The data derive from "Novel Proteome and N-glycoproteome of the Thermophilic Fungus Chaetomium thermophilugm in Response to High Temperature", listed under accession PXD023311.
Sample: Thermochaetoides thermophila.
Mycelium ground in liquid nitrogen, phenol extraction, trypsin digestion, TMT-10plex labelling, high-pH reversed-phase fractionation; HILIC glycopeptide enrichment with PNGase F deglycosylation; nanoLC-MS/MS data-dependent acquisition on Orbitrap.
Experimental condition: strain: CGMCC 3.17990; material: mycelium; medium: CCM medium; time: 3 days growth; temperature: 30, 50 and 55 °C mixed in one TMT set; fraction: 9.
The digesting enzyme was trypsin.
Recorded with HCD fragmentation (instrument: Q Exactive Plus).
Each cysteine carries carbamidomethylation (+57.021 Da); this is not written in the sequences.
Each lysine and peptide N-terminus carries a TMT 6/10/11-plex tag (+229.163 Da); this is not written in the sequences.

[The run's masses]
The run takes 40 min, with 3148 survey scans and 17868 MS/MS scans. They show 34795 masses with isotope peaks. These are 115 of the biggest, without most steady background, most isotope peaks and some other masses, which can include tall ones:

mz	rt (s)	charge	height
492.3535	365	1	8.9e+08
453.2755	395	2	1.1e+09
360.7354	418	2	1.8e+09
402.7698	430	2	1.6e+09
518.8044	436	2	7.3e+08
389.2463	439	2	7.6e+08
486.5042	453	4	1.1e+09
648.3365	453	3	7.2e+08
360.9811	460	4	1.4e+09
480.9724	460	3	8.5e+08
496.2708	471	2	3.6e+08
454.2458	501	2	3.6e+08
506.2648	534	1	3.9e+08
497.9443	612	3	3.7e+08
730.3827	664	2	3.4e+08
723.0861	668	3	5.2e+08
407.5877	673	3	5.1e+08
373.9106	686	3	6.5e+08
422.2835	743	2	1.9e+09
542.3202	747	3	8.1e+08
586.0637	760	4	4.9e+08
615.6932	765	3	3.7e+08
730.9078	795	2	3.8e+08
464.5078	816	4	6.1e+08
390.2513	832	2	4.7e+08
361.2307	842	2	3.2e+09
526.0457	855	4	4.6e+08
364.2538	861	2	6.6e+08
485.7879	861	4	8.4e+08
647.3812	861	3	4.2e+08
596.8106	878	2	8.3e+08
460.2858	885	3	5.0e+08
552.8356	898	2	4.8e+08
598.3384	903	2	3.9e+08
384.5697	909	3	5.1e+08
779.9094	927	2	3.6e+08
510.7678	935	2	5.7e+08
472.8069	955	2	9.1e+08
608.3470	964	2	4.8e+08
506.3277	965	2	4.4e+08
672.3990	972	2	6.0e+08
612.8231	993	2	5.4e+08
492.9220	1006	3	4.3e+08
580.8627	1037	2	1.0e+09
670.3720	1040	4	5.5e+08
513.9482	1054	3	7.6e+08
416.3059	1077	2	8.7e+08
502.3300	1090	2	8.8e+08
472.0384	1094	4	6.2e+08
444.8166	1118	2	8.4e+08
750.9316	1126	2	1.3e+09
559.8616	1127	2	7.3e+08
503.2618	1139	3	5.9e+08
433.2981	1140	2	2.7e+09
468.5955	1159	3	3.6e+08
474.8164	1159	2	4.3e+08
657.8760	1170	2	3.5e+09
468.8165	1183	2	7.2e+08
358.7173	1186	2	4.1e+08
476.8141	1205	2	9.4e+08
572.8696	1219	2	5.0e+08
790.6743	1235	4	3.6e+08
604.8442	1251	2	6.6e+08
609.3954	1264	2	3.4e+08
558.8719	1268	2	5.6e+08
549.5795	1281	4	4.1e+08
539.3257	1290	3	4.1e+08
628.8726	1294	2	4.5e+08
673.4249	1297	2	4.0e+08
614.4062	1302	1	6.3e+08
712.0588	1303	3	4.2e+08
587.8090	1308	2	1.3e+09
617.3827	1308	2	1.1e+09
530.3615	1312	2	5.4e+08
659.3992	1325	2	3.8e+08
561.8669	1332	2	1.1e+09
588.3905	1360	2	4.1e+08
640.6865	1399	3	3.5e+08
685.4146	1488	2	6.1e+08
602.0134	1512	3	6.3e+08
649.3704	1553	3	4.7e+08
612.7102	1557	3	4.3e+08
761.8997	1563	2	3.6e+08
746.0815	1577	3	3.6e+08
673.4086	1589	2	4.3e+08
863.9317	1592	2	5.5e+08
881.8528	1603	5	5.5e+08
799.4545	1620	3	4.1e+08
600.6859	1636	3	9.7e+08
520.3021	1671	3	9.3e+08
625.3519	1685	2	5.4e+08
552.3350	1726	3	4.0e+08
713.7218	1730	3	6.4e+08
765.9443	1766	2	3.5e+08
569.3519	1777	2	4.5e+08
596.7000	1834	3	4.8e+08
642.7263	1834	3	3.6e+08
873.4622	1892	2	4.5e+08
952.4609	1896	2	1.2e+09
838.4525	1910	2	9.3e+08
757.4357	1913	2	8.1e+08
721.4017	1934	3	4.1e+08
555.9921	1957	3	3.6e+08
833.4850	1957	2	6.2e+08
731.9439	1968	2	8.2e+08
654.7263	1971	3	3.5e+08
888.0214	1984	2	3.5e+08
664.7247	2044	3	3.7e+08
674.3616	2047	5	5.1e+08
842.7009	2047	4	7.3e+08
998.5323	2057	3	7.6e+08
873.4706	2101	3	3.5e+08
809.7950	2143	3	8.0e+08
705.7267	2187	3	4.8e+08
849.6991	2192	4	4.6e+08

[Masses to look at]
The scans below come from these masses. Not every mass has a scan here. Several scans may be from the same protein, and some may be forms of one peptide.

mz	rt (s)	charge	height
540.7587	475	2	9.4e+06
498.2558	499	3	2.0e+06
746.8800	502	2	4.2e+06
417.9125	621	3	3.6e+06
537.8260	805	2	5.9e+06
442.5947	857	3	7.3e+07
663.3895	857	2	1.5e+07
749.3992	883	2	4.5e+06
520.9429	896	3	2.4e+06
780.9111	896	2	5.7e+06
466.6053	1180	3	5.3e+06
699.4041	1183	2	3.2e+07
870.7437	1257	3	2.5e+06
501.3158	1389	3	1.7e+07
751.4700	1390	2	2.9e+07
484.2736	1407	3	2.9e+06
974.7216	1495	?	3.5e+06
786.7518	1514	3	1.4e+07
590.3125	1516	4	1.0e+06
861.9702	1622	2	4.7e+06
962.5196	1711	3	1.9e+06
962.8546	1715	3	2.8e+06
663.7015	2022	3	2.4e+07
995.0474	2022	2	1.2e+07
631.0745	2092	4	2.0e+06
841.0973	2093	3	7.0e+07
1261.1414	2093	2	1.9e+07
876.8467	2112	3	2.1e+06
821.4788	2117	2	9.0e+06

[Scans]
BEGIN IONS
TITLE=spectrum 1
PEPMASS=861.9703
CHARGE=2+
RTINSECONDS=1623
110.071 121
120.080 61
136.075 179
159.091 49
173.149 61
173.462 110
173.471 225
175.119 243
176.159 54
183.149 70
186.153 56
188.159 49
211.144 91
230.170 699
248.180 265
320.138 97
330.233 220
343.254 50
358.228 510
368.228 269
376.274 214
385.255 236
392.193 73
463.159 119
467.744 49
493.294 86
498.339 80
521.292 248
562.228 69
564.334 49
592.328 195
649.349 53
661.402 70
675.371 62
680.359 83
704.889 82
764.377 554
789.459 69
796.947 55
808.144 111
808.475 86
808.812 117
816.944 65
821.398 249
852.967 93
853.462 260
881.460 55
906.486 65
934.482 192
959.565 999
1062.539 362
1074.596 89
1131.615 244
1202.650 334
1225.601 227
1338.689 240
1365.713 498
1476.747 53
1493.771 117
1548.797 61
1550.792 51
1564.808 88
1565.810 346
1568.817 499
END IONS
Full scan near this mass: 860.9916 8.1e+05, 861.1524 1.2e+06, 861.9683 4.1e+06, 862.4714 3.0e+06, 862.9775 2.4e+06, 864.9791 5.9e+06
Peak assignments: 175.119 is y1, 385.255 is y3, 498.339 is y4, 661.402 is y5, 789.459 is y6, 959.565 is y8, 1074.596 is y9, 1131.615 is y10, 1202.650 is y11, 1365.713 is y12, 358.228 is b1, 521.292 is b2, 592.328 is b3, 649.349 is b4, 764.377 is b5, 821.398 is b6, 934.482 is b7, 1062.539 is b8, 1225.601 is b9, 1338.689 is b10, 368.228 is y3-NH3, 330.233 is a1, 493.294 is a2, 564.334 is a3, 906.486 is a7, 852.967 is prec-H2O^2+, 853.462 is prec-NH3^2+, 183.149 is internal LP-CO, 211.144 is internal LP, 136.075 is immonium Y, 230.170 is intact tag
Suggested sequence: QYAGDGLQYLPLR
Estimated confidence: almost certain, 99%
Could also be: n/a
Source protein: Putative bifunctional purine biosynthesis protein (CTHT_0057880, G0SCN7, Chaetomium thermophilum)

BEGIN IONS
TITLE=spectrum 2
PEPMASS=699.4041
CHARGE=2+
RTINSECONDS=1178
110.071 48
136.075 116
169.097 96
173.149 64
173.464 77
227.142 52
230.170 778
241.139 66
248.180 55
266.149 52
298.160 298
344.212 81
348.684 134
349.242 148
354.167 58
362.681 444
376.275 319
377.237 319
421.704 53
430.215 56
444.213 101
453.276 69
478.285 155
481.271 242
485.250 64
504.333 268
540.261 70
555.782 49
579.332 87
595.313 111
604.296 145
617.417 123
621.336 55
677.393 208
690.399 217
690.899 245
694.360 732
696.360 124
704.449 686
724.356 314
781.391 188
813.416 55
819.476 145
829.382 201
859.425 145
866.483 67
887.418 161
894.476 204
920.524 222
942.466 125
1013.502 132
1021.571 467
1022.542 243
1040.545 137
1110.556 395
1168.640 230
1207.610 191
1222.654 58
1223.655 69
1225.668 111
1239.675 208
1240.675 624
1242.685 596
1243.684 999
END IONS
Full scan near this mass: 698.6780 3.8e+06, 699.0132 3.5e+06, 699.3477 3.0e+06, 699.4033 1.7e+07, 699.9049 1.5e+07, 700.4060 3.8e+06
Peak assignments: 376.275 is y1, 504.333 is y2, 617.417 is y3, 704.449 is y4, 819.476 is y5, 920.524 is y6, 1021.571 is y7, 377.237 is b1, 478.285 is b2, 579.332 is b3, 694.360 is b4, 781.391 is b5, 894.476 is b6, 1022.542 is b7, 344.212 is y4-NH3^2+, 349.242 is a1, 866.483 is a6, 690.399 is prec-H2O^2+, 230.170 is intact tag, 690.899 is prec-H2O^2+ M+1
Suggested sequence: FTTDSLQK
Estimated confidence: almost certain, 99%
Could also be: n/a
Source protein: Eukaryotic translation initiation factor 3 subunit H (CTHT_0031570, G0S4M8, Chaetomium thermophilum)
Likely interfering peptide: NHNEYPPAISQEFYR (3+), giving 481.271 is b2, 485.250 is y3, 595.313 is b3, 724.356 is b4, 829.382 is y6, 887.418 is b5, 942.466 is y7, 1013.502 is y8, 1110.556 is y9, 1207.610 is y10

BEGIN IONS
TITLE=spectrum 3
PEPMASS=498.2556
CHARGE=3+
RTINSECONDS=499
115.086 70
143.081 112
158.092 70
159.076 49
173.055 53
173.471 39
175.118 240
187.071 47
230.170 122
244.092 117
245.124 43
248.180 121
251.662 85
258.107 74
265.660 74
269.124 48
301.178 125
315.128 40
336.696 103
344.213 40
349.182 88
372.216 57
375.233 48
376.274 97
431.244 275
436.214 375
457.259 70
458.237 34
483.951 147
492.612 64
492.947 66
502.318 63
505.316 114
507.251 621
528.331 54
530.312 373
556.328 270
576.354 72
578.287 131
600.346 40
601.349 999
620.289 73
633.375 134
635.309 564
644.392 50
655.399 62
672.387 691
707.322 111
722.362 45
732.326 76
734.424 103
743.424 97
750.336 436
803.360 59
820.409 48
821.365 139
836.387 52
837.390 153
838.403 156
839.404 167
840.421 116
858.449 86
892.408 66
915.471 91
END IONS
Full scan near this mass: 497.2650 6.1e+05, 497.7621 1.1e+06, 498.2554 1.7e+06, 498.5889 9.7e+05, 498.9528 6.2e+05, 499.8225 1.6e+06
Peak assignments: 175.118 is y1, 349.182 is y3, 436.214 is y4, 507.251 is y5, 578.287 is y6, 635.309 is y7, 750.336 is y8, 821.365 is y9, 892.408 is y10, 344.213 is b1, 431.244 is b2, 530.312 is b3, 601.349 is b4, 672.387 is b5, 743.424 is b6, 858.449 is b7, 915.471 is b8, 158.092 is y1-NH3, 245.124 is y2-NH3, 732.326 is y8-H2O, 803.360 is y9-H2O, 502.318 is a3, 644.392 is a5, 115.086 is internal AA-CO, 143.081 is internal AA, 159.076 is internal AS, 173.055 is internal N[+0.9840]G, 187.071 is internal AN[+0.9840], 244.092 is internal AN[+0.9840]G, 258.107 is internal AAN[+0.9840], 315.128 is internal AAN[+0.9840]G, 230.170 is intact tag
Suggested sequence: NSVAAAN[+0.9840]GAASSSR
Estimated confidence: almost certain, 99%
Could also be: n/a
Source protein: CDP-diacylglycerol--serine O-phosphatidyltransferase (CTHT_0048810, G0SB42, Chaetomium thermophilum)

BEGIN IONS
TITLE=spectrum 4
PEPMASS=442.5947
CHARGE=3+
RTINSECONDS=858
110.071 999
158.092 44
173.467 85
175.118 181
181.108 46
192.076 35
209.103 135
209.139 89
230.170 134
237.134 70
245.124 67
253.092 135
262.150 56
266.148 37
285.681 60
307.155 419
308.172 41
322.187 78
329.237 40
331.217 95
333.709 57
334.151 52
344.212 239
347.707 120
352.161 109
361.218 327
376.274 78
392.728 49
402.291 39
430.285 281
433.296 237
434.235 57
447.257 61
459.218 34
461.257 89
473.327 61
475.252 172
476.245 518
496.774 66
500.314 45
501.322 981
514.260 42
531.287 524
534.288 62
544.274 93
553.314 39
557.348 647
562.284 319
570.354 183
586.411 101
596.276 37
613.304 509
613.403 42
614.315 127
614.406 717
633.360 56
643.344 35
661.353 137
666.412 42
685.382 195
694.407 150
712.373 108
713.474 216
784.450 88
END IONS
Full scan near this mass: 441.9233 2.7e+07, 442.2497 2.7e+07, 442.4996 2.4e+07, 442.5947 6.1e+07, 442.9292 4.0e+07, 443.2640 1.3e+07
Peak assignments: 175.118 is y1, 262.150 is y2, 361.218 is y3, 476.245 is y4, 613.304 is y5, 307.155 is y5^2+, 712.373 is y6, 331.217 is b1, 430.285 is b2, 501.322 is b3, 614.406 is b4, 713.474 is b5, 158.092 is y1-NH3, 245.124 is y2-NH3, 459.218 is y4-NH3, 596.276 is y5-NH3, 402.291 is a2, 473.327 is a3, 586.411 is a4, 209.139 is internal VH-CO, 237.134 is internal VH, 253.092 is internal HD, 352.161 is internal VHD, 110.071 is immonium H, 230.170 is intact tag
Suggested sequence: TVALVHDVSR
Estimated confidence: almost certain, 99%
Could also be: n/a
Source protein: Eukaryotic translation initiation factor 3 subunit H (CTHT_0031570, G0S4M8, Chaetomium thermophilum)

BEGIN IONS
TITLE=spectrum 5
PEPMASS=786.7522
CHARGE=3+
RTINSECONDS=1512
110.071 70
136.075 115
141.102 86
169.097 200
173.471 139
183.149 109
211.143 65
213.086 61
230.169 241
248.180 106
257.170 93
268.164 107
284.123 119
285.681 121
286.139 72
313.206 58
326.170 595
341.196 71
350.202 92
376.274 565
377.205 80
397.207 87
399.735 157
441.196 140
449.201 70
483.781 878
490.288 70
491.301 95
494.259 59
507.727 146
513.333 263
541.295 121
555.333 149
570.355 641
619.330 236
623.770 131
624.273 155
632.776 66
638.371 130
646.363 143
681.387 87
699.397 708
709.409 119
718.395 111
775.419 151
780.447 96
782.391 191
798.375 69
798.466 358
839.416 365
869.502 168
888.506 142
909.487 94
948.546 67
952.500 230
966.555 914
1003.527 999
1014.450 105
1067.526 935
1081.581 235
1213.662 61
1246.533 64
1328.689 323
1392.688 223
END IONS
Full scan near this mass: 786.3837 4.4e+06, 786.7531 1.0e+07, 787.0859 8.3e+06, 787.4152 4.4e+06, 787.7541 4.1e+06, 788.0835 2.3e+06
Peak assignments: 376.274 is y1, 513.333 is y2, 257.170 is y2^2+, 570.355 is y3, 285.681 is y3^2+, 699.397 is y4, 350.202 is y4^2+, 798.466 is y5, 399.735 is y5^2+, 869.502 is y6, 966.555 is y7, 483.781 is y7^2+, 1081.581 is y8, 541.295 is y8^2+, 646.363 is y10^2+, 377.205 is b1, 490.288 is b2, 619.330 is b3, 782.391 is b4, 839.416 is b5, 952.500 is b6, 1067.526 is b7, 1392.688 is b10, 681.387 is y4-H2O, 341.196 is y4-H2O^2+, 948.546 is y7-H2O, 555.333 is b3-CH4SO, 718.395 is b4-CH4SO, 775.419 is b5-CH4SO, 888.506 is b6-CH4SO, 1003.527 is b7-CH4SO, 1213.662 is b9-CH4SO, 1328.689 is b10-CH4SO, 141.102 is internal PA-CO, 169.097 is internal PA, 183.149 is internal PL-CO, 211.143 is internal PL, 213.086 is internal DP, 268.164 is internal PAV, 284.123 is internal DPA, 286.139 is internal GLD, 326.170 is internal LDP, 397.207 is internal LDPA, 441.196 is internal DPLD, 449.201 is internal YGLD, 494.259 is internal PLDPA, 110.071 is immonium H, 136.075 is immonium Y, 230.169 is intact tag
Suggested sequence: M[+15.9949]IEYGLDPLDPAVEGHK
Estimated confidence: almost certain, 99%
Could also be: n/a
Source protein: Small ribosomal subunit protein uS7m (CTHT_0042390, G0SAI3, Chaetomium thermophilum)

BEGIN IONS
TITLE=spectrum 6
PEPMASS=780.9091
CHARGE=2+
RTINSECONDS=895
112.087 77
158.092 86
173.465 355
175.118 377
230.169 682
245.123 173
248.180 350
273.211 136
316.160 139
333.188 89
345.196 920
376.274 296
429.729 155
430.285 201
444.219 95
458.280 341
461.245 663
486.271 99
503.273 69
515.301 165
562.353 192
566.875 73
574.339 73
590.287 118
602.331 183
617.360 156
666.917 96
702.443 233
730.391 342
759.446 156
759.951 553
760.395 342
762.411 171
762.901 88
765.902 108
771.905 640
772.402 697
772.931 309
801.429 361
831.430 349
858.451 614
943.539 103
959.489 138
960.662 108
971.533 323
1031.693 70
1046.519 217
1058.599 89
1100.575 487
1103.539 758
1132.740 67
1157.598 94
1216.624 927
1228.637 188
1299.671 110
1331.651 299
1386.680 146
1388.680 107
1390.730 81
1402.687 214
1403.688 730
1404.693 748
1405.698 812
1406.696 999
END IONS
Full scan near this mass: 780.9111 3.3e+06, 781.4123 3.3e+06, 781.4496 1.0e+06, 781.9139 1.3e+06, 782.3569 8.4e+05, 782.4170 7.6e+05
Peak assignments: 175.118 is y1, 333.188 is y3, 461.245 is y5, 590.287 is y6, 760.395 is y8, 831.430 is y9, 959.489 is y10, 1046.519 is y11, 1103.539 is y12, 1216.624 is y13, 345.196 is b1, 458.280 is b2, 515.301 is b3, 602.331 is b4, 730.391 is b5, 801.429 is b6, 858.451 is b7, 971.533 is b8, 1100.575 is b9, 1157.598 is b10, 1228.637 is b11, 1299.671 is b12, 158.092 is y1-NH3, 245.123 is y2-NH3, 316.160 is y3-NH3, 444.219 is y5-NH3, 430.285 is a2, 574.339 is a4, 943.539 is a8, 771.905 is prec-H2O^2+, 772.402 is prec-NH3^2+, 112.087 is immonium R-NH3, 230.169 is intact tag
Suggested sequence: DLGSQAGIEGAASR
Estimated confidence: almost certain, 99%
Could also be: n/a
Source protein: Uncharacterized protein (CTHT_0066230, G0SGG3, Chaetomium thermophilum)

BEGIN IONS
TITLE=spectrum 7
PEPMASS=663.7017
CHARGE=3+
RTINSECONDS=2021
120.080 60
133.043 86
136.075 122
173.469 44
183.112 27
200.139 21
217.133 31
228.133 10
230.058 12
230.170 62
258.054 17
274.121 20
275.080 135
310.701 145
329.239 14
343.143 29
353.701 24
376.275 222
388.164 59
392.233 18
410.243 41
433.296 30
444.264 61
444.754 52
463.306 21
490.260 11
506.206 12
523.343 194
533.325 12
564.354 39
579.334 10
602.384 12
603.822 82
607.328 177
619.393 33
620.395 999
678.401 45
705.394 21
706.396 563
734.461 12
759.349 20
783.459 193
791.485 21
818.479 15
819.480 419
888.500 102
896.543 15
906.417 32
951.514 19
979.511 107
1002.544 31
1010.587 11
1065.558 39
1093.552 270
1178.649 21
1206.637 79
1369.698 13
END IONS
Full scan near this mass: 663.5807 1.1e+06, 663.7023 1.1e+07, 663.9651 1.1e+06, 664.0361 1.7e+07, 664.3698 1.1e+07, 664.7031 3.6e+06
Peak assignments: 376.275 is y1, 523.343 is y2, 620.395 is y3, 310.701 is y3^2+, 783.459 is y4, 392.233 is y4^2+, 896.543 is y5, 1010.587 is y6, 329.239 is b1, 444.264 is b2, 607.328 is b3, 706.396 is b4, 819.480 is b5, 979.511 is b6, 1093.552 is b7, 1206.637 is b8, 1369.698 is b9, 602.384 is y3-H2O, 579.334 is a3, 678.401 is a4, 791.485 is a5, 951.514 is a6, 1065.558 is a7, 1178.649 is a8, 200.139 is internal NL-CO, 228.133 is internal NL, 274.121 is internal IC, 275.080 is internal CN, 388.164 is internal ICN, 120.080 is immonium F, 133.043 is immonium C(cam), 136.075 is immonium Y, 230.170 is intact tag
Suggested sequence: VDYVICNLYPFK
Estimated confidence: almost certain, 99%
Could also be: n/a
Source protein: Putative bifunctional purine biosynthesis protein (CTHT_0057880, G0SCN7, Chaetomium thermophilum)

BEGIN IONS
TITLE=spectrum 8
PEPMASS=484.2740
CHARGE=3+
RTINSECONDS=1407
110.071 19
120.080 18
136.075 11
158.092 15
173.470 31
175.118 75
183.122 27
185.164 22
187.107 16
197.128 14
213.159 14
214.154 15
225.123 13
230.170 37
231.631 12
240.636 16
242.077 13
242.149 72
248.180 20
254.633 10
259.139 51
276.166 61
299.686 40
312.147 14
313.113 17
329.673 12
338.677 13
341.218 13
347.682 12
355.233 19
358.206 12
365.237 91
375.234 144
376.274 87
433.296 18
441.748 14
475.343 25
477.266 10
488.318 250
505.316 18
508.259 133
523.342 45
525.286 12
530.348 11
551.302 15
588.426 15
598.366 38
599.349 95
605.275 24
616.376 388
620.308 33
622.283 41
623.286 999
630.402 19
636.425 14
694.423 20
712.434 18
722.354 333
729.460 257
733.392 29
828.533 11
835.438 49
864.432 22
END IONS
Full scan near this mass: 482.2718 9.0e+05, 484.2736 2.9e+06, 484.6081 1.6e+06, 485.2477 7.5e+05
Peak assignments: 175.118 is y1, 276.166 is y2, 375.234 is y3, 488.318 is y4, 616.376 is y5, 729.460 is y6, 365.237 is y6^2+, 828.533 is y7, 508.259 is b2, 623.286 is b3, 722.354 is b4, 835.438 is b5, 158.092 is y1-NH3, 259.139 is y2-NH3, 358.206 is y3-NH3, 598.366 is y5-H2O, 599.349 is y5-NH3, 299.686 is y5-H2O^2+, 712.434 is y6-NH3, 605.275 is b3-H2O, 185.164 is internal VL-CO, 213.159 is internal VL, 214.154 is internal LQ-CO, 242.149 is internal LQ, 341.218 is internal VLQ, 355.233 is internal LQL, 136.075 is immonium Y, 230.170 is intact tag
Suggested sequence: YDDVLQLVTR
Estimated confidence: almost certain, 99%
Could also be: n/a
Source protein: Small ribosomal subunit protein uS7m (CTHT_0042390, G0SAI3, Chaetomium thermophilum)

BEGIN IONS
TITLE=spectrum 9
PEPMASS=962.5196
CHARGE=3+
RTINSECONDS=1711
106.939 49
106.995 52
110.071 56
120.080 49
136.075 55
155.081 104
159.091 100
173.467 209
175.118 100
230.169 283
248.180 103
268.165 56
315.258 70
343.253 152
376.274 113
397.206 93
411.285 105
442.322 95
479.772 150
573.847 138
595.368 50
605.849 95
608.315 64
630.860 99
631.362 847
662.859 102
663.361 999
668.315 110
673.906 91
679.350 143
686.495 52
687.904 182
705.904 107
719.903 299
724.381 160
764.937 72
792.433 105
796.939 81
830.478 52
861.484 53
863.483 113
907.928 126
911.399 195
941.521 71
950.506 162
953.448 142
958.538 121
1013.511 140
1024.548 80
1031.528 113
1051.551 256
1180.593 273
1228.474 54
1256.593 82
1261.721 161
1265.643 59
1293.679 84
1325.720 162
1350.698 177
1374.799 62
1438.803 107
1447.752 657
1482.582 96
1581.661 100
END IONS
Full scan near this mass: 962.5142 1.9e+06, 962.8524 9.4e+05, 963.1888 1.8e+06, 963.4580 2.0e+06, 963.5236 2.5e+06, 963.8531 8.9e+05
Peak assignments: 175.118 is y1, 608.315 is y5, 679.350 is y6, 792.433 is y7, 950.506 is y9, 1051.551 is y10, 1180.593 is y11, 1293.679 is y12, 1350.698 is y13, 1447.752 is y14, 724.381 is y14^2+, 686.495 is b2, 605.849 is b6^2+, 1325.720 is b7, 663.361 is b7^2+, 1438.803 is b8, 719.903 is b8^2+, 796.939 is b10^2+, 1261.721 is b7-CH4SO, 1374.799 is b8-CH4SO, 155.081 is internal PG, 268.165 is internal IPG, 397.206 is internal PGIE, 136.075 is immonium Y, 230.169 is intact tag
Suggested sequence: KVYM[+15.9949]VDDIPGIETSALAQAYAR
Estimated confidence: almost certain, 99%
Could also be: n/a
Source protein: Putative bifunctional purine biosynthesis protein (CTHT_0057880, G0SCN7, Chaetomium thermophilum)

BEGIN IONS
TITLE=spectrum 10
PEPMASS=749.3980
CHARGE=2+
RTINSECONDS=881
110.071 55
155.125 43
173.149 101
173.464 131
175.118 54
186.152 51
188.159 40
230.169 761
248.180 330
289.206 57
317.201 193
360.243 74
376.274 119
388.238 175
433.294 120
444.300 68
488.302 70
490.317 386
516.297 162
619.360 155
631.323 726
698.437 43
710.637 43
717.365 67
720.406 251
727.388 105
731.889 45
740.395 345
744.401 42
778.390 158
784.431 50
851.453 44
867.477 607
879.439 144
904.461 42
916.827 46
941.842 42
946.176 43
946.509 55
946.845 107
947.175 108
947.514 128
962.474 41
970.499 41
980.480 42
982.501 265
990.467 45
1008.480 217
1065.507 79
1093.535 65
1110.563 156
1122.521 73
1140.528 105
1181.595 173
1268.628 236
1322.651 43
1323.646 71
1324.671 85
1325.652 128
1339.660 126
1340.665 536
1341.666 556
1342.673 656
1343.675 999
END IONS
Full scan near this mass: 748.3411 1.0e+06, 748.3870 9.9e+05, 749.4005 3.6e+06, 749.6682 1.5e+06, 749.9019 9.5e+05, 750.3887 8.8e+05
Peak assignments: 376.274 is y1, 433.294 is y2, 490.317 is y3, 619.360 is y4, 720.406 is y5, 867.477 is y6, 982.501 is y7, 1110.563 is y8, 1181.595 is y9, 317.201 is b1, 388.238 is b2, 516.297 is b3, 631.323 is b4, 778.390 is b5, 879.439 is b6, 1008.480 is b7, 1065.507 is b8, 1122.521 is b9, 1093.535 is y8-NH3, 990.467 is b7-H2O, 289.206 is a1, 360.243 is a2, 488.302 is a3, 980.480 is a7, 740.395 is prec-H2O^2+, 230.169 is intact tag
Suggested sequence: SAQDFTEGGK
Estimated confidence: almost certain, 99%
Could also be: n/a
Source protein: Uncharacterized protein (CTHT_0032730, G0S596, Chaetomium thermophilum)

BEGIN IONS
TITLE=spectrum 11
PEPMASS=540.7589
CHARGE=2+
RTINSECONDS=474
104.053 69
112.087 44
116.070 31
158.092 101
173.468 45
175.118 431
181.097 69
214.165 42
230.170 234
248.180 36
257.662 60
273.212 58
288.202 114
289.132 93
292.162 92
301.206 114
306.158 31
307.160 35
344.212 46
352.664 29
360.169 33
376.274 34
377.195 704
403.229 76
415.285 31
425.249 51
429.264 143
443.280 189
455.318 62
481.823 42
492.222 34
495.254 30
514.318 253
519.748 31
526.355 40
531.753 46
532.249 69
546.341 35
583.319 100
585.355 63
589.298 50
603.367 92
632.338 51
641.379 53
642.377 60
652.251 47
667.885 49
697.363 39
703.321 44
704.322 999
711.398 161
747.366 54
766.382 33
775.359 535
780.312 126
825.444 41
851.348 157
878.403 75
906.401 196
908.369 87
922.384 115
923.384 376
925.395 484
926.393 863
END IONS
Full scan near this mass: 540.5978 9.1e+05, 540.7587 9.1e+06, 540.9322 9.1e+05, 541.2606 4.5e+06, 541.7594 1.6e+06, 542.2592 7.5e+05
Peak assignments: 175.118 is y1, 306.158 is y2, 377.195 is y3, 492.222 is y4, 652.251 is y5, 780.312 is y6, 301.206 is b1, 429.264 is b2, 589.298 is b3, 704.322 is b4, 775.359 is b5, 906.401 is b6, 158.092 is y1-NH3, 289.132 is y2-NH3, 360.169 is y3-NH3, 273.212 is a1, 747.366 is a5, 878.403 is a6, 531.753 is prec-H2O^2+, 532.249 is prec-NH3^2+, 104.053 is immonium M, 112.087 is immonium R-NH3, 230.170 is intact tag
Suggested sequence: AQCDAMR
Estimated confidence: almost certain, 99%
Could also be: n/a
Source protein: Annexin (CTHT_0042110, G0SAF7, Chaetomium thermophilum)

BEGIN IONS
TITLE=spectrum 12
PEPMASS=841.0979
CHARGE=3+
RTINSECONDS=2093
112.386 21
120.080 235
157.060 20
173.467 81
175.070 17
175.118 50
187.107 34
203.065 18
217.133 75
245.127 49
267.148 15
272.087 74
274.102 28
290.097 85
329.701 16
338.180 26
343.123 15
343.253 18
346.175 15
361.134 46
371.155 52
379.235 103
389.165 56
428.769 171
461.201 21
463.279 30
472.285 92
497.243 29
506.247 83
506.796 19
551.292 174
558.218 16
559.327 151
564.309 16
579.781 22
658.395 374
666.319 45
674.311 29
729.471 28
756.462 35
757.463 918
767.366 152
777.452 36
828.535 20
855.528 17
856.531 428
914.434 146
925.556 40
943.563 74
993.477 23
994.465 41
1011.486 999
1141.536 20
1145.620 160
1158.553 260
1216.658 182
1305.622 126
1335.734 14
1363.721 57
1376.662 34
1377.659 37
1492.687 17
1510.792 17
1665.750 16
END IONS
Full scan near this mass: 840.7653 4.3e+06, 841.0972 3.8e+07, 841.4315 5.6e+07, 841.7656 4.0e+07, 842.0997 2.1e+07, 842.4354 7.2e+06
Peak assignments: 175.118 is y1, 338.180 is y2, 551.292 is y4, 666.319 is y5, 767.366 is y6, 914.434 is y7, 1011.486 is y8, 506.247 is y8^2+, 1158.553 is y9, 579.781 is y9^2+, 1305.622 is y10, 1376.662 is y11, 1665.750 is y14, 343.253 is b1, 559.327 is b3, 658.395 is b4, 757.463 is b5, 856.531 is b6, 943.563 is b7, 1145.620 is b9, 1216.658 is b10, 1363.721 is b11, 1510.792 is b12, 993.477 is y8-H2O, 994.465 is y8-NH3, 497.243 is y8-H2O^2+, 1141.536 is y9-NH3, 925.556 is b7-H2O, 729.471 is a5, 828.535 is a6, 1335.734 is a11, 157.060 is internal SS-H2O, 175.070 is internal SS, 187.107 is internal VS, 203.065 is internal SD, 217.133 is internal FP-CO, 245.127 is internal FP, 272.087 is internal SSD-H2O, 274.102 is internal SDA, 290.097 is internal SSD, 346.175 is internal PFT, 361.134 is internal SSDA, 389.165 is internal VSSD, 461.201 is internal PFTD, 674.311 is internal PFTDNV, 120.080 is immonium F, 1377.659 is y11 M+1
Suggested sequence: LTDVVVSSDAFFPFTDNVYR
Estimated confidence: almost certain, 99%
Could also be: n/a
Source protein: Putative bifunctional purine biosynthesis protein (CTHT_0057880, G0SCN7, Chaetomium thermophilum)

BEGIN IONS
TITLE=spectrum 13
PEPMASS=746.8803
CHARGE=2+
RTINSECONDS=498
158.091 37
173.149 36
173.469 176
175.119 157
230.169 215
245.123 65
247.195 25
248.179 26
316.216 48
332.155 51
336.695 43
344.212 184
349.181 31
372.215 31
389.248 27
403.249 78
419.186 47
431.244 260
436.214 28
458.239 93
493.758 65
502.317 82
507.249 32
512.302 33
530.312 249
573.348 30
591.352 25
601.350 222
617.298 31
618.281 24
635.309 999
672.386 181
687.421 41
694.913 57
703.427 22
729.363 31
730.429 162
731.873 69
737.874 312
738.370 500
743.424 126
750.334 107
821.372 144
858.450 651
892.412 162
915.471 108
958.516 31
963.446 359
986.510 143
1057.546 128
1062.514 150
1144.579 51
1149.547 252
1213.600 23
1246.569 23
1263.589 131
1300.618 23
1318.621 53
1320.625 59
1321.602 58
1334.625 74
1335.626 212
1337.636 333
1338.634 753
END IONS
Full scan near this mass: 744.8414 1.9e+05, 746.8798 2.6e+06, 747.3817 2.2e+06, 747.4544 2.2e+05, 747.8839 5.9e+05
The same neutral mass as scan 3, in a different charge state and at about the same time. Shared peaks include scan 3's y1, y3, y4, y5, y7, y8, y9 and y10.
Peak assignments: 175.119 is y1, 349.181 is y3, 436.214 is y4, 507.249 is y5, 635.309 is y7, 750.334 is y8, 821.372 is y9, 892.412 is y10, 963.446 is y11, 1062.514 is y12, 1149.547 is y13, 344.212 is b1, 431.244 is b2, 530.312 is b3, 601.350 is b4, 672.386 is b5, 743.424 is b6, 858.450 is b7, 915.471 is b8, 986.510 is b9, 1057.546 is b10, 1144.579 is b11, 158.091 is y1-NH3, 245.123 is y2-NH3, 332.155 is y3-NH3, 419.186 is y4-NH3, 617.298 is y7-H2O, 618.281 is y7-NH3, 512.302 is b3-H2O, 1213.600 is b12-H2O, 1300.618 is b13-H2O, 316.216 is a1, 403.249 is a2, 502.317 is a3, 958.516 is a9, 737.874 is prec-H2O^2+, 738.370 is prec-NH3^2+, 230.169 is intact tag
Suggested sequence: NSVAAAN[+0.9840]GAASSSR
Estimated confidence: almost certain, 99%
Could also be: n/a
Source protein: CDP-diacylglycerol--serine O-phosphatidyltransferase (CTHT_0048810, G0SB42, Chaetomium thermophilum)

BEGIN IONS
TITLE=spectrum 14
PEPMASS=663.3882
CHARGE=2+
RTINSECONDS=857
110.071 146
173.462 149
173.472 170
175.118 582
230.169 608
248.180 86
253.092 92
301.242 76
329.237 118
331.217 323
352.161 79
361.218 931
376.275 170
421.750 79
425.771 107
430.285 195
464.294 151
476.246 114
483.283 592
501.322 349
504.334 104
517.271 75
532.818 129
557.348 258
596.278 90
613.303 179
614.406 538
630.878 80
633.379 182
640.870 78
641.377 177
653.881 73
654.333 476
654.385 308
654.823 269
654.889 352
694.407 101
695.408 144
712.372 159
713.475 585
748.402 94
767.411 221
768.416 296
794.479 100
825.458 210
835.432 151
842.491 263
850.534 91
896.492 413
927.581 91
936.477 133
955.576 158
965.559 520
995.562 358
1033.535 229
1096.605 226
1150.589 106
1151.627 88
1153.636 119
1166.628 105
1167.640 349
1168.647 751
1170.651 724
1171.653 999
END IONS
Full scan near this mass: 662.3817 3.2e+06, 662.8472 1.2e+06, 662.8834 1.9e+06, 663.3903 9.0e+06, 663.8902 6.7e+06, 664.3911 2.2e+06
Same neutral mass as scan 4, at another charge and at about the same time. Shared peaks include scan 4's b3, b4, b5, y1, y3, y4, y5 and y6.
Peak assignments: 175.118 is y1, 361.218 is y3, 476.246 is y4, 613.303 is y5, 712.372 is y6, 825.458 is y7, 896.492 is y8, 995.562 is y9, 331.217 is b1, 430.285 is b2, 501.322 is b3, 614.406 is b4, 713.475 is b5, 850.534 is b6, 425.771 is b6^2+, 965.559 is b7, 483.283 is b7^2+, 532.818 is b8^2+, 596.278 is y5-NH3, 654.385 is prec-H2O^2+, 253.092 is internal HD, 352.161 is internal VHD, 110.071 is immonium H, 230.169 is intact tag, 654.889 is prec-H2O^2+ M+1
Suggested sequence: TVALVHDVSR
Estimated confidence: almost certain, 99%
Could also be: n/a
Source protein: Eukaryotic translation initiation factor 3 subunit H (CTHT_0031570, G0S4M8, Chaetomium thermophilum)

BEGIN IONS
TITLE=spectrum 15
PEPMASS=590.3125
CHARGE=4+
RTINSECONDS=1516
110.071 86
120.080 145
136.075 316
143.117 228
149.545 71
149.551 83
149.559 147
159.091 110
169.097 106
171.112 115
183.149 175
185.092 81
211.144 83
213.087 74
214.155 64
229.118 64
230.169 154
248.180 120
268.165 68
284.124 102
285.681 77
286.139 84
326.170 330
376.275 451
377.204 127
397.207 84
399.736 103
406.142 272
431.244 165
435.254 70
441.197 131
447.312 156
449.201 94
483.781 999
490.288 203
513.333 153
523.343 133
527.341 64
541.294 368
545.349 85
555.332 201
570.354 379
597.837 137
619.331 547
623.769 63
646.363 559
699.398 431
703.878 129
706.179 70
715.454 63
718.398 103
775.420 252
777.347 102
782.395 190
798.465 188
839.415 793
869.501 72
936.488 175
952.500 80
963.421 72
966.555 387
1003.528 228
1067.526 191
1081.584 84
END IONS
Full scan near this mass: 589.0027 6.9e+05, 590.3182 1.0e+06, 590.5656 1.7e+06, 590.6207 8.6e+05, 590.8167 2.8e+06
Same neutral mass as scan 5, at another charge and at about the same time. Shared peaks include that scan's y5, y5^2+, y6, y7, y7^2+, y8, y8^2+ and y10^2+.
Peak assignments: 376.275 is y1, 513.333 is y2, 570.354 is y3, 285.681 is y3^2+, 699.398 is y4, 798.465 is y5, 399.736 is y5^2+, 869.501 is y6, 435.254 is y6^2+, 966.555 is y7, 483.781 is y7^2+, 1081.584 is y8, 541.294 is y8^2+, 597.837 is y9^2+, 646.363 is y10^2+, 431.244 is y10^3+, 703.878 is y11^2+, 377.204 is b1, 490.288 is b2, 619.331 is b3, 782.395 is b4, 839.415 is b5, 952.500 is b6, 1067.526 is b7, 555.332 is b3-CH4SO, 718.398 is b4-CH4SO, 775.420 is b5-CH4SO, 1003.528 is b7-CH4SO, 143.117 is internal GL-CO, 169.097 is internal PA, 171.112 is internal GL, 183.149 is internal PL-CO, 185.092 is internal DP-CO, 211.144 is internal PL, 213.087 is internal DP, 229.118 is internal LD, 268.165 is internal PAV, 284.124 is internal DPA, 286.139 is internal GLD, 326.170 is internal LDP, 397.207 is internal LDPA, 441.197 is internal DPLD, 449.201 is internal YGLD, 110.071 is immonium H, 136.075 is immonium Y, 230.169 is intact tag
Suggested sequence: M[+15.9949]IEYGLDPLDPAVEGHK
Estimated confidence: almost certain, 99%
Could also be: n/a
Source protein: Small ribosomal subunit protein uS7m (CTHT_0042390, G0SAI3, Chaetomium thermophilum)

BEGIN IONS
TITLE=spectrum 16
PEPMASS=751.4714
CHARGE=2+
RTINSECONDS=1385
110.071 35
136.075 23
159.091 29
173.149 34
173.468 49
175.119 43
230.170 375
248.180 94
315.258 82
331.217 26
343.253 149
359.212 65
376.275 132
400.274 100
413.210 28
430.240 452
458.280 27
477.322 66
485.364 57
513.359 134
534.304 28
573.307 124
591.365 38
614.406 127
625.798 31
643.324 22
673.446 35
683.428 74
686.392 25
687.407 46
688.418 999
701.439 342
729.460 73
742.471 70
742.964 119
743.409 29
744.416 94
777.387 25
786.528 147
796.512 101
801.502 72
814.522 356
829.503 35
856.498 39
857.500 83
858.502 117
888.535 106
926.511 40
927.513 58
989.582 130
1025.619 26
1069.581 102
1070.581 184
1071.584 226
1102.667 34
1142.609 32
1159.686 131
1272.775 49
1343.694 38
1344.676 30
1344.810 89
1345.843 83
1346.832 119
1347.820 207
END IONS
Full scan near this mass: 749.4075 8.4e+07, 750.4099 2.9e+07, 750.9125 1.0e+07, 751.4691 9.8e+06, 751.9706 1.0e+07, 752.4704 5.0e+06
Peak assignments: 376.275 is y1, 477.322 is y2, 591.365 is y3, 688.418 is y4, 801.502 is y5, 888.535 is y6, 989.582 is y7, 1102.667 is y8, 1159.686 is y9, 343.253 is b1, 400.274 is b2, 513.359 is b3, 614.406 is b4, 701.439 is b5, 814.522 is b6, 1025.619 is b8, 683.428 is b5-H2O, 796.512 is b6-H2O, 315.258 is a1, 485.364 is a3, 673.446 is a5, 786.528 is a6, 742.471 is prec-H2O^2+, 230.170 is intact tag
Suggested sequence: LGLTSIPNTK
Estimated confidence: almost certain, 99%
Could also be: n/a
Source protein: Ribosomal protein S8-like protein (CTHT_0055170, G0SBX8, Chaetomium thermophilum)

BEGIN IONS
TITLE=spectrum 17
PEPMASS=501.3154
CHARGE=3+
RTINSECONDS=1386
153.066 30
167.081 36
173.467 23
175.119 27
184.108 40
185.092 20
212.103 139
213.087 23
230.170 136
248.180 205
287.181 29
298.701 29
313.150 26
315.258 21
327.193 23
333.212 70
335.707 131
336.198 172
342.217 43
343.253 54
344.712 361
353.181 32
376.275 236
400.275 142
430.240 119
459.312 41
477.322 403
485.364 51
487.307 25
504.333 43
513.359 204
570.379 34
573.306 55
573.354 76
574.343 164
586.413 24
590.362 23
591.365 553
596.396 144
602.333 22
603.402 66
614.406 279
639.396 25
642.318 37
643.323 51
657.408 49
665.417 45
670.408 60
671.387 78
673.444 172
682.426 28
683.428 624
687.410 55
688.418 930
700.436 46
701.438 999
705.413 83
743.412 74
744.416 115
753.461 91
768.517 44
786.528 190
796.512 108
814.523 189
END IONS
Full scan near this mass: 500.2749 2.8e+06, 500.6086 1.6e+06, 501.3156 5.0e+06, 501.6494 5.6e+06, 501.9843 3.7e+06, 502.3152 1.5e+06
The same neutral mass as scan 16, in a different charge state and at about the same time. Shared peaks include that scan's b3, b4, b5, b6, y1, y2, y3 and y4.
Peak assignments: 376.275 is y1, 477.322 is y2, 591.365 is y3, 688.418 is y4, 344.712 is y4^2+, 343.253 is b1, 400.275 is b2, 513.359 is b3, 614.406 is b4, 701.438 is b5, 814.523 is b6, 459.312 is y2-H2O, 573.354 is y3-H2O, 574.343 is y3-NH3, 287.181 is y3-H2O^2+, 670.408 is y4-H2O, 671.387 is y4-NH3, 335.707 is y4-H2O^2+, 336.198 is y4-NH3^2+, 596.396 is b4-H2O, 683.428 is b5-H2O, 796.512 is b6-H2O, 315.258 is a1, 485.364 is a3, 586.413 is a4, 673.444 is a5, 786.528 is a6, 184.108 is internal PN-CO, 212.103 is internal PN, 313.150 is internal PNT, 230.170 is intact tag
Suggested sequence: LGLTSIPNTK
Estimated confidence: almost certain, 99%
Could also be: n/a
Source protein: Ribosomal protein S8-like protein (CTHT_0055170, G0SBX8, Chaetomium thermophilum)
Likely interfering peptide: EVDIGIPDPTGR (3+), giving 175.119 is y1, 430.240 is y4, 573.306 is b3, 642.318 is y6, 743.412 is b5

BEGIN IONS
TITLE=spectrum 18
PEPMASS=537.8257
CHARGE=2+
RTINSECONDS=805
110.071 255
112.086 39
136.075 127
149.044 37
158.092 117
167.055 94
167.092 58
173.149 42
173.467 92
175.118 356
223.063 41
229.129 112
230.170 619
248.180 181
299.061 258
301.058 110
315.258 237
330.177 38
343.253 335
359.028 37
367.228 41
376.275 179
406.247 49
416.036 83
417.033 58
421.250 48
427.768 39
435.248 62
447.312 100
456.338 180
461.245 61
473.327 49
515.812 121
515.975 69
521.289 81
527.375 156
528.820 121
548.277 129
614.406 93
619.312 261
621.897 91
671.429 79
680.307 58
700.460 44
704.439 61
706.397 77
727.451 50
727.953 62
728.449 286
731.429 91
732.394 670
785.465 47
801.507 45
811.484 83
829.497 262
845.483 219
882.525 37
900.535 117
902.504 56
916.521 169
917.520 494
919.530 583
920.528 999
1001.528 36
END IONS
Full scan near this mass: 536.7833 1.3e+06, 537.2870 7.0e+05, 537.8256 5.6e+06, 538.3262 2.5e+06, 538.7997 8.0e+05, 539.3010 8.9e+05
Peak assignments: 175.118 is y1, 461.245 is y5, 548.277 is y6, 619.312 is y7, 732.394 is y8, 343.253 is b1, 456.338 is b2, 527.375 is b3, 614.406 is b4, 671.429 is b5, 728.449 is b6, 829.497 is b7, 900.535 is b8, 158.092 is y1-NH3, 229.129 is y2-NH3, 330.177 is y3-NH3, 811.484 is b7-H2O, 882.525 is b8-H2O, 315.258 is a1, 528.820 is prec-H2O^2+, 112.086 is immonium R-NH3, 230.170 is intact tag
Suggested sequence: ILASGGTAR
Estimated confidence: almost certain, 99%
Could also be: n/a
Source protein: Putative bifunctional purine biosynthesis protein (CTHT_0057880, G0SCN7, Chaetomium thermophilum)

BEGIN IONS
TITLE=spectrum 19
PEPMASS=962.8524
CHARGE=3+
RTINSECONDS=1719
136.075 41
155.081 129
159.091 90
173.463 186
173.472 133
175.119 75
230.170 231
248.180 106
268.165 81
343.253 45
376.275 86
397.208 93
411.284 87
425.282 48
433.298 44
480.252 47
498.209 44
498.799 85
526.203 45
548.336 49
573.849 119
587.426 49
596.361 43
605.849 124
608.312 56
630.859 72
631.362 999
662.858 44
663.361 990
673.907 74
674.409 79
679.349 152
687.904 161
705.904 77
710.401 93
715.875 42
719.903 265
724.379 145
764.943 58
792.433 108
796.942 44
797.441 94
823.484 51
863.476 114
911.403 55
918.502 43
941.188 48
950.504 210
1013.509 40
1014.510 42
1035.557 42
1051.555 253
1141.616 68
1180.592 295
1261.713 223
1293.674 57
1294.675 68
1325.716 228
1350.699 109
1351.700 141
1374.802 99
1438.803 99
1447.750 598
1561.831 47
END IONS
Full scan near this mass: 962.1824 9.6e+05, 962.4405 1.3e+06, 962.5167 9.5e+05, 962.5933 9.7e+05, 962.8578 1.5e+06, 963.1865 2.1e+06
Peak assignments: 175.119 is y1, 480.252 is y4, 608.312 is y5, 679.349 is y6, 792.433 is y7, 863.476 is y8, 950.504 is y9, 1051.555 is y10, 1180.592 is y11, 1293.674 is y12, 1350.699 is y13, 1447.750 is y14, 724.379 is y14^2+, 587.426 is b1, 425.282 is b3^2+, 498.799 is b4^2+, 548.336 is b5^2+, 605.849 is b6^2+, 1325.716 is b7, 663.361 is b7^2+, 1438.803 is b8, 719.903 is b8^2+, 796.942 is b10^2+, 715.875 is y14-NH3^2+, 1261.713 is b7-CH4SO, 1374.802 is b8-CH4SO, 941.188 is prec-CH4SO^3+, 155.081 is internal PG, 268.165 is internal IPG, 397.208 is internal PGIE, 136.075 is immonium Y, 230.170 is intact tag, 797.441 is b10^2+ M+1, 1294.675 is y12 M+1, 1351.700 is y13 M+1
Suggested sequence: KVYM[+15.9949]VDDIPGIETSALAQAYAR isolated at M+1
Estimated confidence: almost certain, 99%
Could also be: n/a
Source protein: Putative bifunctional purine biosynthesis protein (CTHT_0057880, G0SCN7, Chaetomium thermophilum)

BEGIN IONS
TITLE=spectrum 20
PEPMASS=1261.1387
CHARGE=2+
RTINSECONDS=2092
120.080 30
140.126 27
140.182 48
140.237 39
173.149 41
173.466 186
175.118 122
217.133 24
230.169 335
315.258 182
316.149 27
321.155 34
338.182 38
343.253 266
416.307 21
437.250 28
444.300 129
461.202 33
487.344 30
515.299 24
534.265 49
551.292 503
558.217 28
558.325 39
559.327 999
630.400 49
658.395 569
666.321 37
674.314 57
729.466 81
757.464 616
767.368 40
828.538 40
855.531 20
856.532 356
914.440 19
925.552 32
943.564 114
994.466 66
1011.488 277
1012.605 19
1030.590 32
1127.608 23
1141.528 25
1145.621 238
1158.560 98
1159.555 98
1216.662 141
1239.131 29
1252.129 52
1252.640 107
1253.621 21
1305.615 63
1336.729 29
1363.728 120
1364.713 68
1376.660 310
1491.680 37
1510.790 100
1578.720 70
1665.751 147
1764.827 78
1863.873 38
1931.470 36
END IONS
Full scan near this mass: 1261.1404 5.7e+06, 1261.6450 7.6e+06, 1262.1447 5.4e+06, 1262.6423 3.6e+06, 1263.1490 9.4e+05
Same neutral mass as scan 12, at another charge and at about the same time. The peaks in common include scan 12's y5, y6, y7, y8, y9, y10, y11 and y14.
Peak assignments: 175.118 is y1, 338.182 is y2, 437.250 is y3, 551.292 is y4, 666.321 is y5, 767.368 is y6, 914.440 is y7, 1011.488 is y8, 1158.560 is y9, 1305.615 is y10, 1376.660 is y11, 1491.680 is y12, 1578.720 is y13, 1665.751 is y14, 1764.827 is y15, 1863.873 is y16, 343.253 is b1, 444.300 is b2, 559.327 is b3, 658.395 is b4, 757.464 is b5, 856.532 is b6, 943.564 is b7, 1030.590 is b8, 1145.621 is b9, 1216.662 is b10, 1363.728 is b11, 1510.790 is b12, 321.155 is y2-NH3, 534.265 is y4-NH3, 994.466 is y8-NH3, 1141.528 is y9-NH3, 925.552 is b7-H2O, 1127.608 is b9-H2O, 315.258 is a1, 416.307 is a2, 630.400 is a4, 729.466 is a5, 828.538 is a6, 1252.129 is prec-H2O^2+, 316.149 is internal TDV, 461.202 is internal PFTD, 674.314 is internal PFTDNV, 120.080 is immonium F, 230.169 is intact tag, 1159.555 is y9 M+1, 1252.640 is prec-H2O^2+ M+1
Suggested sequence: LTDVVVSSDAFFPFTDNVYR
Estimated confidence: almost certain, 99%
Could also be: n/a
Source protein: Putative bifunctional purine biosynthesis protein (CTHT_0057880, G0SCN7, Chaetomium thermophilum)

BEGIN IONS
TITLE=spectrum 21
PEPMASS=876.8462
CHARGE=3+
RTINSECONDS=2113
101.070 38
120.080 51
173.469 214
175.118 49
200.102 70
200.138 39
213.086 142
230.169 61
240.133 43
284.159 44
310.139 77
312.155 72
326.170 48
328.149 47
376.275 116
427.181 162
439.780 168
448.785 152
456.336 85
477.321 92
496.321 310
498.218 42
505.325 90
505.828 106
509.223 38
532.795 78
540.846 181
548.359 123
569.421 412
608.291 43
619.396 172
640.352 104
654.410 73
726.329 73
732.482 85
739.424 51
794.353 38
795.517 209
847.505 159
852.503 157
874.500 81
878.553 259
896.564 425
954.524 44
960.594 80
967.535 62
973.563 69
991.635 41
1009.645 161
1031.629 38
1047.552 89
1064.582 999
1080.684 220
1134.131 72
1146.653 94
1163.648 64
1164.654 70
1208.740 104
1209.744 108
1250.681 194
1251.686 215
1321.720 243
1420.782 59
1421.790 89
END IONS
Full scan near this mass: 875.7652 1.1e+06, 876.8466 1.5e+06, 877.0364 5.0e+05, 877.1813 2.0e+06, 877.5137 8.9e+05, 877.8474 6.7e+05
Peak assignments: 175.118 is y1, 640.352 is y5, 739.424 is y6, 852.503 is y7, 967.535 is y8, 1064.582 is y9, 532.795 is y9^2+, 1163.648 is y10, 1250.681 is y11, 1321.720 is y12, 1420.782 is y13, 456.336 is b2, 569.421 is b3, 795.517 is b5, 896.564 is b6, 1009.645 is b7, 1080.684 is b8, 1208.740 is b9, 1047.552 is y9-NH3, 878.553 is b6-H2O, 991.635 is b7-H2O, 200.102 is internal AQ, 213.086 is internal PD, 284.159 is internal SVP, 310.139 is internal PET-H2O, 312.155 is internal VPD, 326.170 is internal PDL, 328.149 is internal PET, 101.070 is immonium Q, 230.169 is intact tag, 1164.654 is y10 M+1, 1209.744 is b9 M+1, 1251.686 is y11 M+1, 1421.790 is y13 M+1
Suggested sequence: LLLPETLAQVASVPDLVTNHLR
Estimated confidence: almost certain, 99%
Could also be: n/a
Source protein: Uncharacterized protein (CTHT_0032730, G0S596, Chaetomium thermophilum)

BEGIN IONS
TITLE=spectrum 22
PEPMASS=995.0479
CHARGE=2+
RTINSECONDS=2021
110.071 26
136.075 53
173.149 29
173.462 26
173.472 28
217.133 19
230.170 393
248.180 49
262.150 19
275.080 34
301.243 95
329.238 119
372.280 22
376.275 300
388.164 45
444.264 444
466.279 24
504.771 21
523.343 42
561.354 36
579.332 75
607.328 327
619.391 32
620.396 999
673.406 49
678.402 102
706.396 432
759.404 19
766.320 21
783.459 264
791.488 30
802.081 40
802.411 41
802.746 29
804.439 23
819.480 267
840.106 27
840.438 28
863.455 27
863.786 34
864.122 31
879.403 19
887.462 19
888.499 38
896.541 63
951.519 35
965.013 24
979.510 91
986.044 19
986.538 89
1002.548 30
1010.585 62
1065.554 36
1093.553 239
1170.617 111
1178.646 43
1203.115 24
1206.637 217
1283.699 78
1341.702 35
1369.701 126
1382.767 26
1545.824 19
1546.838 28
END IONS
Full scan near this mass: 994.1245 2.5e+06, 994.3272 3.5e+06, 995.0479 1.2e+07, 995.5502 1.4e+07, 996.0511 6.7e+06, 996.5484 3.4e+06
The same neutral mass as scan 7, in a different charge state and at about the same time. Shared peaks include that scan's b8, b9, y1, y2, y3, y4, y5 and y6.
Peak assignments: 376.275 is y1, 523.343 is y2, 620.396 is y3, 783.459 is y4, 896.541 is y5, 1010.585 is y6, 1170.617 is y7, 1283.699 is y8, 1382.767 is y9, 1545.824 is y10, 329.238 is b1, 444.264 is b2, 607.328 is b3, 706.396 is b4, 819.480 is b5, 979.510 is b6, 1093.553 is b7, 1206.637 is b8, 1369.701 is b9, 301.243 is a1, 579.332 is a3, 678.402 is a4, 791.488 is a5, 951.519 is a6, 1065.554 is a7, 1178.646 is a8, 1341.702 is a9, 986.044 is prec-H2O^2+, 986.538 is prec-NH3^2+, 275.080 is internal CN, 388.164 is internal ICN, 136.075 is immonium Y, 230.170 is intact tag, 1546.838 is y10 M+1
Suggested sequence: VDYVICNLYPFK
Estimated confidence: almost certain, 99%
Could also be: n/a
Source protein: Putative bifunctional purine biosynthesis protein (CTHT_0057880, G0SCN7, Chaetomium thermophilum)

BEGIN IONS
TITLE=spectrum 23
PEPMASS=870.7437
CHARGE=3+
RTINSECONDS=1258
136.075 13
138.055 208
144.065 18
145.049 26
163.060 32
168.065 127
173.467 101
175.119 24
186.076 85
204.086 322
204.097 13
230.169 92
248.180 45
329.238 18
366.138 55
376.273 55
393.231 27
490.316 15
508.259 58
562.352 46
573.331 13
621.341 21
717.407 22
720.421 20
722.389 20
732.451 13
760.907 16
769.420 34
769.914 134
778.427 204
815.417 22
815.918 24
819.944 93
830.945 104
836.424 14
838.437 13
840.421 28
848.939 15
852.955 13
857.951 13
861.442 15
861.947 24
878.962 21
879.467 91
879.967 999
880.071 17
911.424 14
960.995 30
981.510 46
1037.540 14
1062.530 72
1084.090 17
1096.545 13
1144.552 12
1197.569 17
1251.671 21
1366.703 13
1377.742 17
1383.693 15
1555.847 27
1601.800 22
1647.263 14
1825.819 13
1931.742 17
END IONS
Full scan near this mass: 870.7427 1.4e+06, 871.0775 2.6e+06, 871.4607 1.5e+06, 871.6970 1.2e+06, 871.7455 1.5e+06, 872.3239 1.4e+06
Peak assignments: 376.273 is y1, 562.352 is y2, 720.421 is y4, 393.231 is b1, 508.259 is b2, 621.341 is b3, 722.389 is b4, 836.424 is b5, 138.055 is ox HexNAc fragment, 144.065 is ox HexNAc fragment, 168.065 is ox HexNAc-2H2O, 186.076 is ox HexNAc-H2O, 204.086 is ox HexNAc, 366.138 is ox HexHexNAc, 778.427 is Y0^2+, 879.967 is Y1^2+, 981.510 is Y2^2+, 1062.530 is Y3^2+, 1555.847 is Y0, 136.075 is immonium Y, 230.169 is intact tag
Suggested sequence: YDITN[+1054.3700]GTWK
Estimated confidence: highly likely, 90%
Could also be: n/a
Source protein: CBM1 domain-containing protein (CTHT_0040730, G0SA22, Chaetomium thermophilum)

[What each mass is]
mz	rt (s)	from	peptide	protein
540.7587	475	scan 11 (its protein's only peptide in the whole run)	AQCDAMR	Annexin (G0SAF7) (rests on one peptide)
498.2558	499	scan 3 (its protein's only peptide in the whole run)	NSVAAAN[+0.9840]GAASSSR	CDP-diacylglycerol--serine O-phosphatidyltransferase (G0SB42) (rests on one peptide)
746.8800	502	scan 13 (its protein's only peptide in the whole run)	NSVAAAN[+0.9840]GAASSSR	CDP-diacylglycerol--serine O-phosphatidyltransferase (G0SB42) (rests on one peptide)
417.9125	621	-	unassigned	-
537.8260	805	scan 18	ILASGGTAR	Putative bifunctional purine biosynthesis protein (G0SCN7)
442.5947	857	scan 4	TVALVHDVSR	Eukaryotic translation initiation factor 3 subunit H (G0S4M8)
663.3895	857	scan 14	TVALVHDVSR	Eukaryotic translation initiation factor 3 subunit H (G0S4M8)
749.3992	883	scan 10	SAQDFTEGGK	Uncharacterized protein (G0S596)
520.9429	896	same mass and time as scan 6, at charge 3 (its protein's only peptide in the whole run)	DLGSQAGIEGAASR	Uncharacterized protein (G0SGG3) (rests on one peptide)
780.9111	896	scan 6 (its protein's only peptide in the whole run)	DLGSQAGIEGAASR	Uncharacterized protein (G0SGG3) (rests on one peptide)
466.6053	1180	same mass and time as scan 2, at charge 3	FTTDSLQK	Eukaryotic translation initiation factor 3 subunit H (G0S4M8)
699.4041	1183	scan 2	FTTDSLQK	Eukaryotic translation initiation factor 3 subunit H (G0S4M8)
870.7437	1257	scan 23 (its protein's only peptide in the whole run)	YDITN[+1054.3700]GTWK	CBM1 domain-containing protein (G0SA22) (rests on one peptide)
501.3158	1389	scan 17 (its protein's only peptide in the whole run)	LGLTSIPNTK	Ribosomal protein S8-like protein (G0SBX8) (rests on one peptide)
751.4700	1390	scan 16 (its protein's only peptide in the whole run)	LGLTSIPNTK	Ribosomal protein S8-like protein (G0SBX8) (rests on one peptide)
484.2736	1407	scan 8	YDDVLQLVTR	Small ribosomal subunit protein uS7m (G0SAI3)
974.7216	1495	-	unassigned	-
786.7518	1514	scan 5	M[+15.9949]IEYGLDPLDPAVEGHK	Small ribosomal subunit protein uS7m (G0SAI3)
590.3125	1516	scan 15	M[+15.9949]IEYGLDPLDPAVEGHK	Small ribosomal subunit protein uS7m (G0SAI3)
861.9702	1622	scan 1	QYAGDGLQYLPLR	Putative bifunctional purine biosynthesis protein (G0SCN7)
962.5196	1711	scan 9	KVYM[+15.9949]VDDIPGIETSALAQAYAR	Putative bifunctional purine biosynthesis protein (G0SCN7)
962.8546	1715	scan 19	KVYM[+15.9949]VDDIPGIETSALAQAYAR isolated at M+1	Putative bifunctional purine biosynthesis protein (G0SCN7)
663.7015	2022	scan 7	VDYVICNLYPFK	Putative bifunctional purine biosynthesis protein (G0SCN7)
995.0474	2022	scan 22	VDYVICNLYPFK	Putative bifunctional purine biosynthesis protein (G0SCN7)
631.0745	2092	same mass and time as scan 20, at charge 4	LTDVVVSSDAFFPFTDNVYR	Putative bifunctional purine biosynthesis protein (G0SCN7)
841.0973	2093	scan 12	LTDVVVSSDAFFPFTDNVYR	Putative bifunctional purine biosynthesis protein (G0SCN7)
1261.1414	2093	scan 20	LTDVVVSSDAFFPFTDNVYR	Putative bifunctional purine biosynthesis protein (G0SCN7)
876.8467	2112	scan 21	LLLPETLAQVASVPDLVTNHLR	Uncharacterized protein (G0S596)
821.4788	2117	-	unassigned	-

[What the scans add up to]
- Scans 1, 7, 9, 12, 18, 19, 20 and 22: 5 peptides of Putative bifunctional purine biosynthesis protein (CTHT_0057880, G0SCN7, Chaetomium thermophilum). These scans cover residues 31-39, 96-107, 193-205, 283-304 and 532-551 of its 593 residues.
- Scans 2, 4 and 14: 2 peptides of Eukaryotic translation initiation factor 3 subunit H (CTHT_0031570, G0S4M8, Chaetomium thermophilum). These scans cover residues 336-345 and 371-378 of its 561 residues.
- Scans 5, 8 and 15: 2 peptides of Small ribosomal subunit protein uS7m (CTHT_0042390, G0SAI3, Chaetomium thermophilum). These scans cover residues 104-120 and 138-147 of its 308 residues.
- Scans 10 and 21: 2 peptides of Uncharacterized protein (CTHT_0032730, G0S596, Chaetomium thermophilum). These scans cover residues 150-159 and 339-360 of its 565 residues.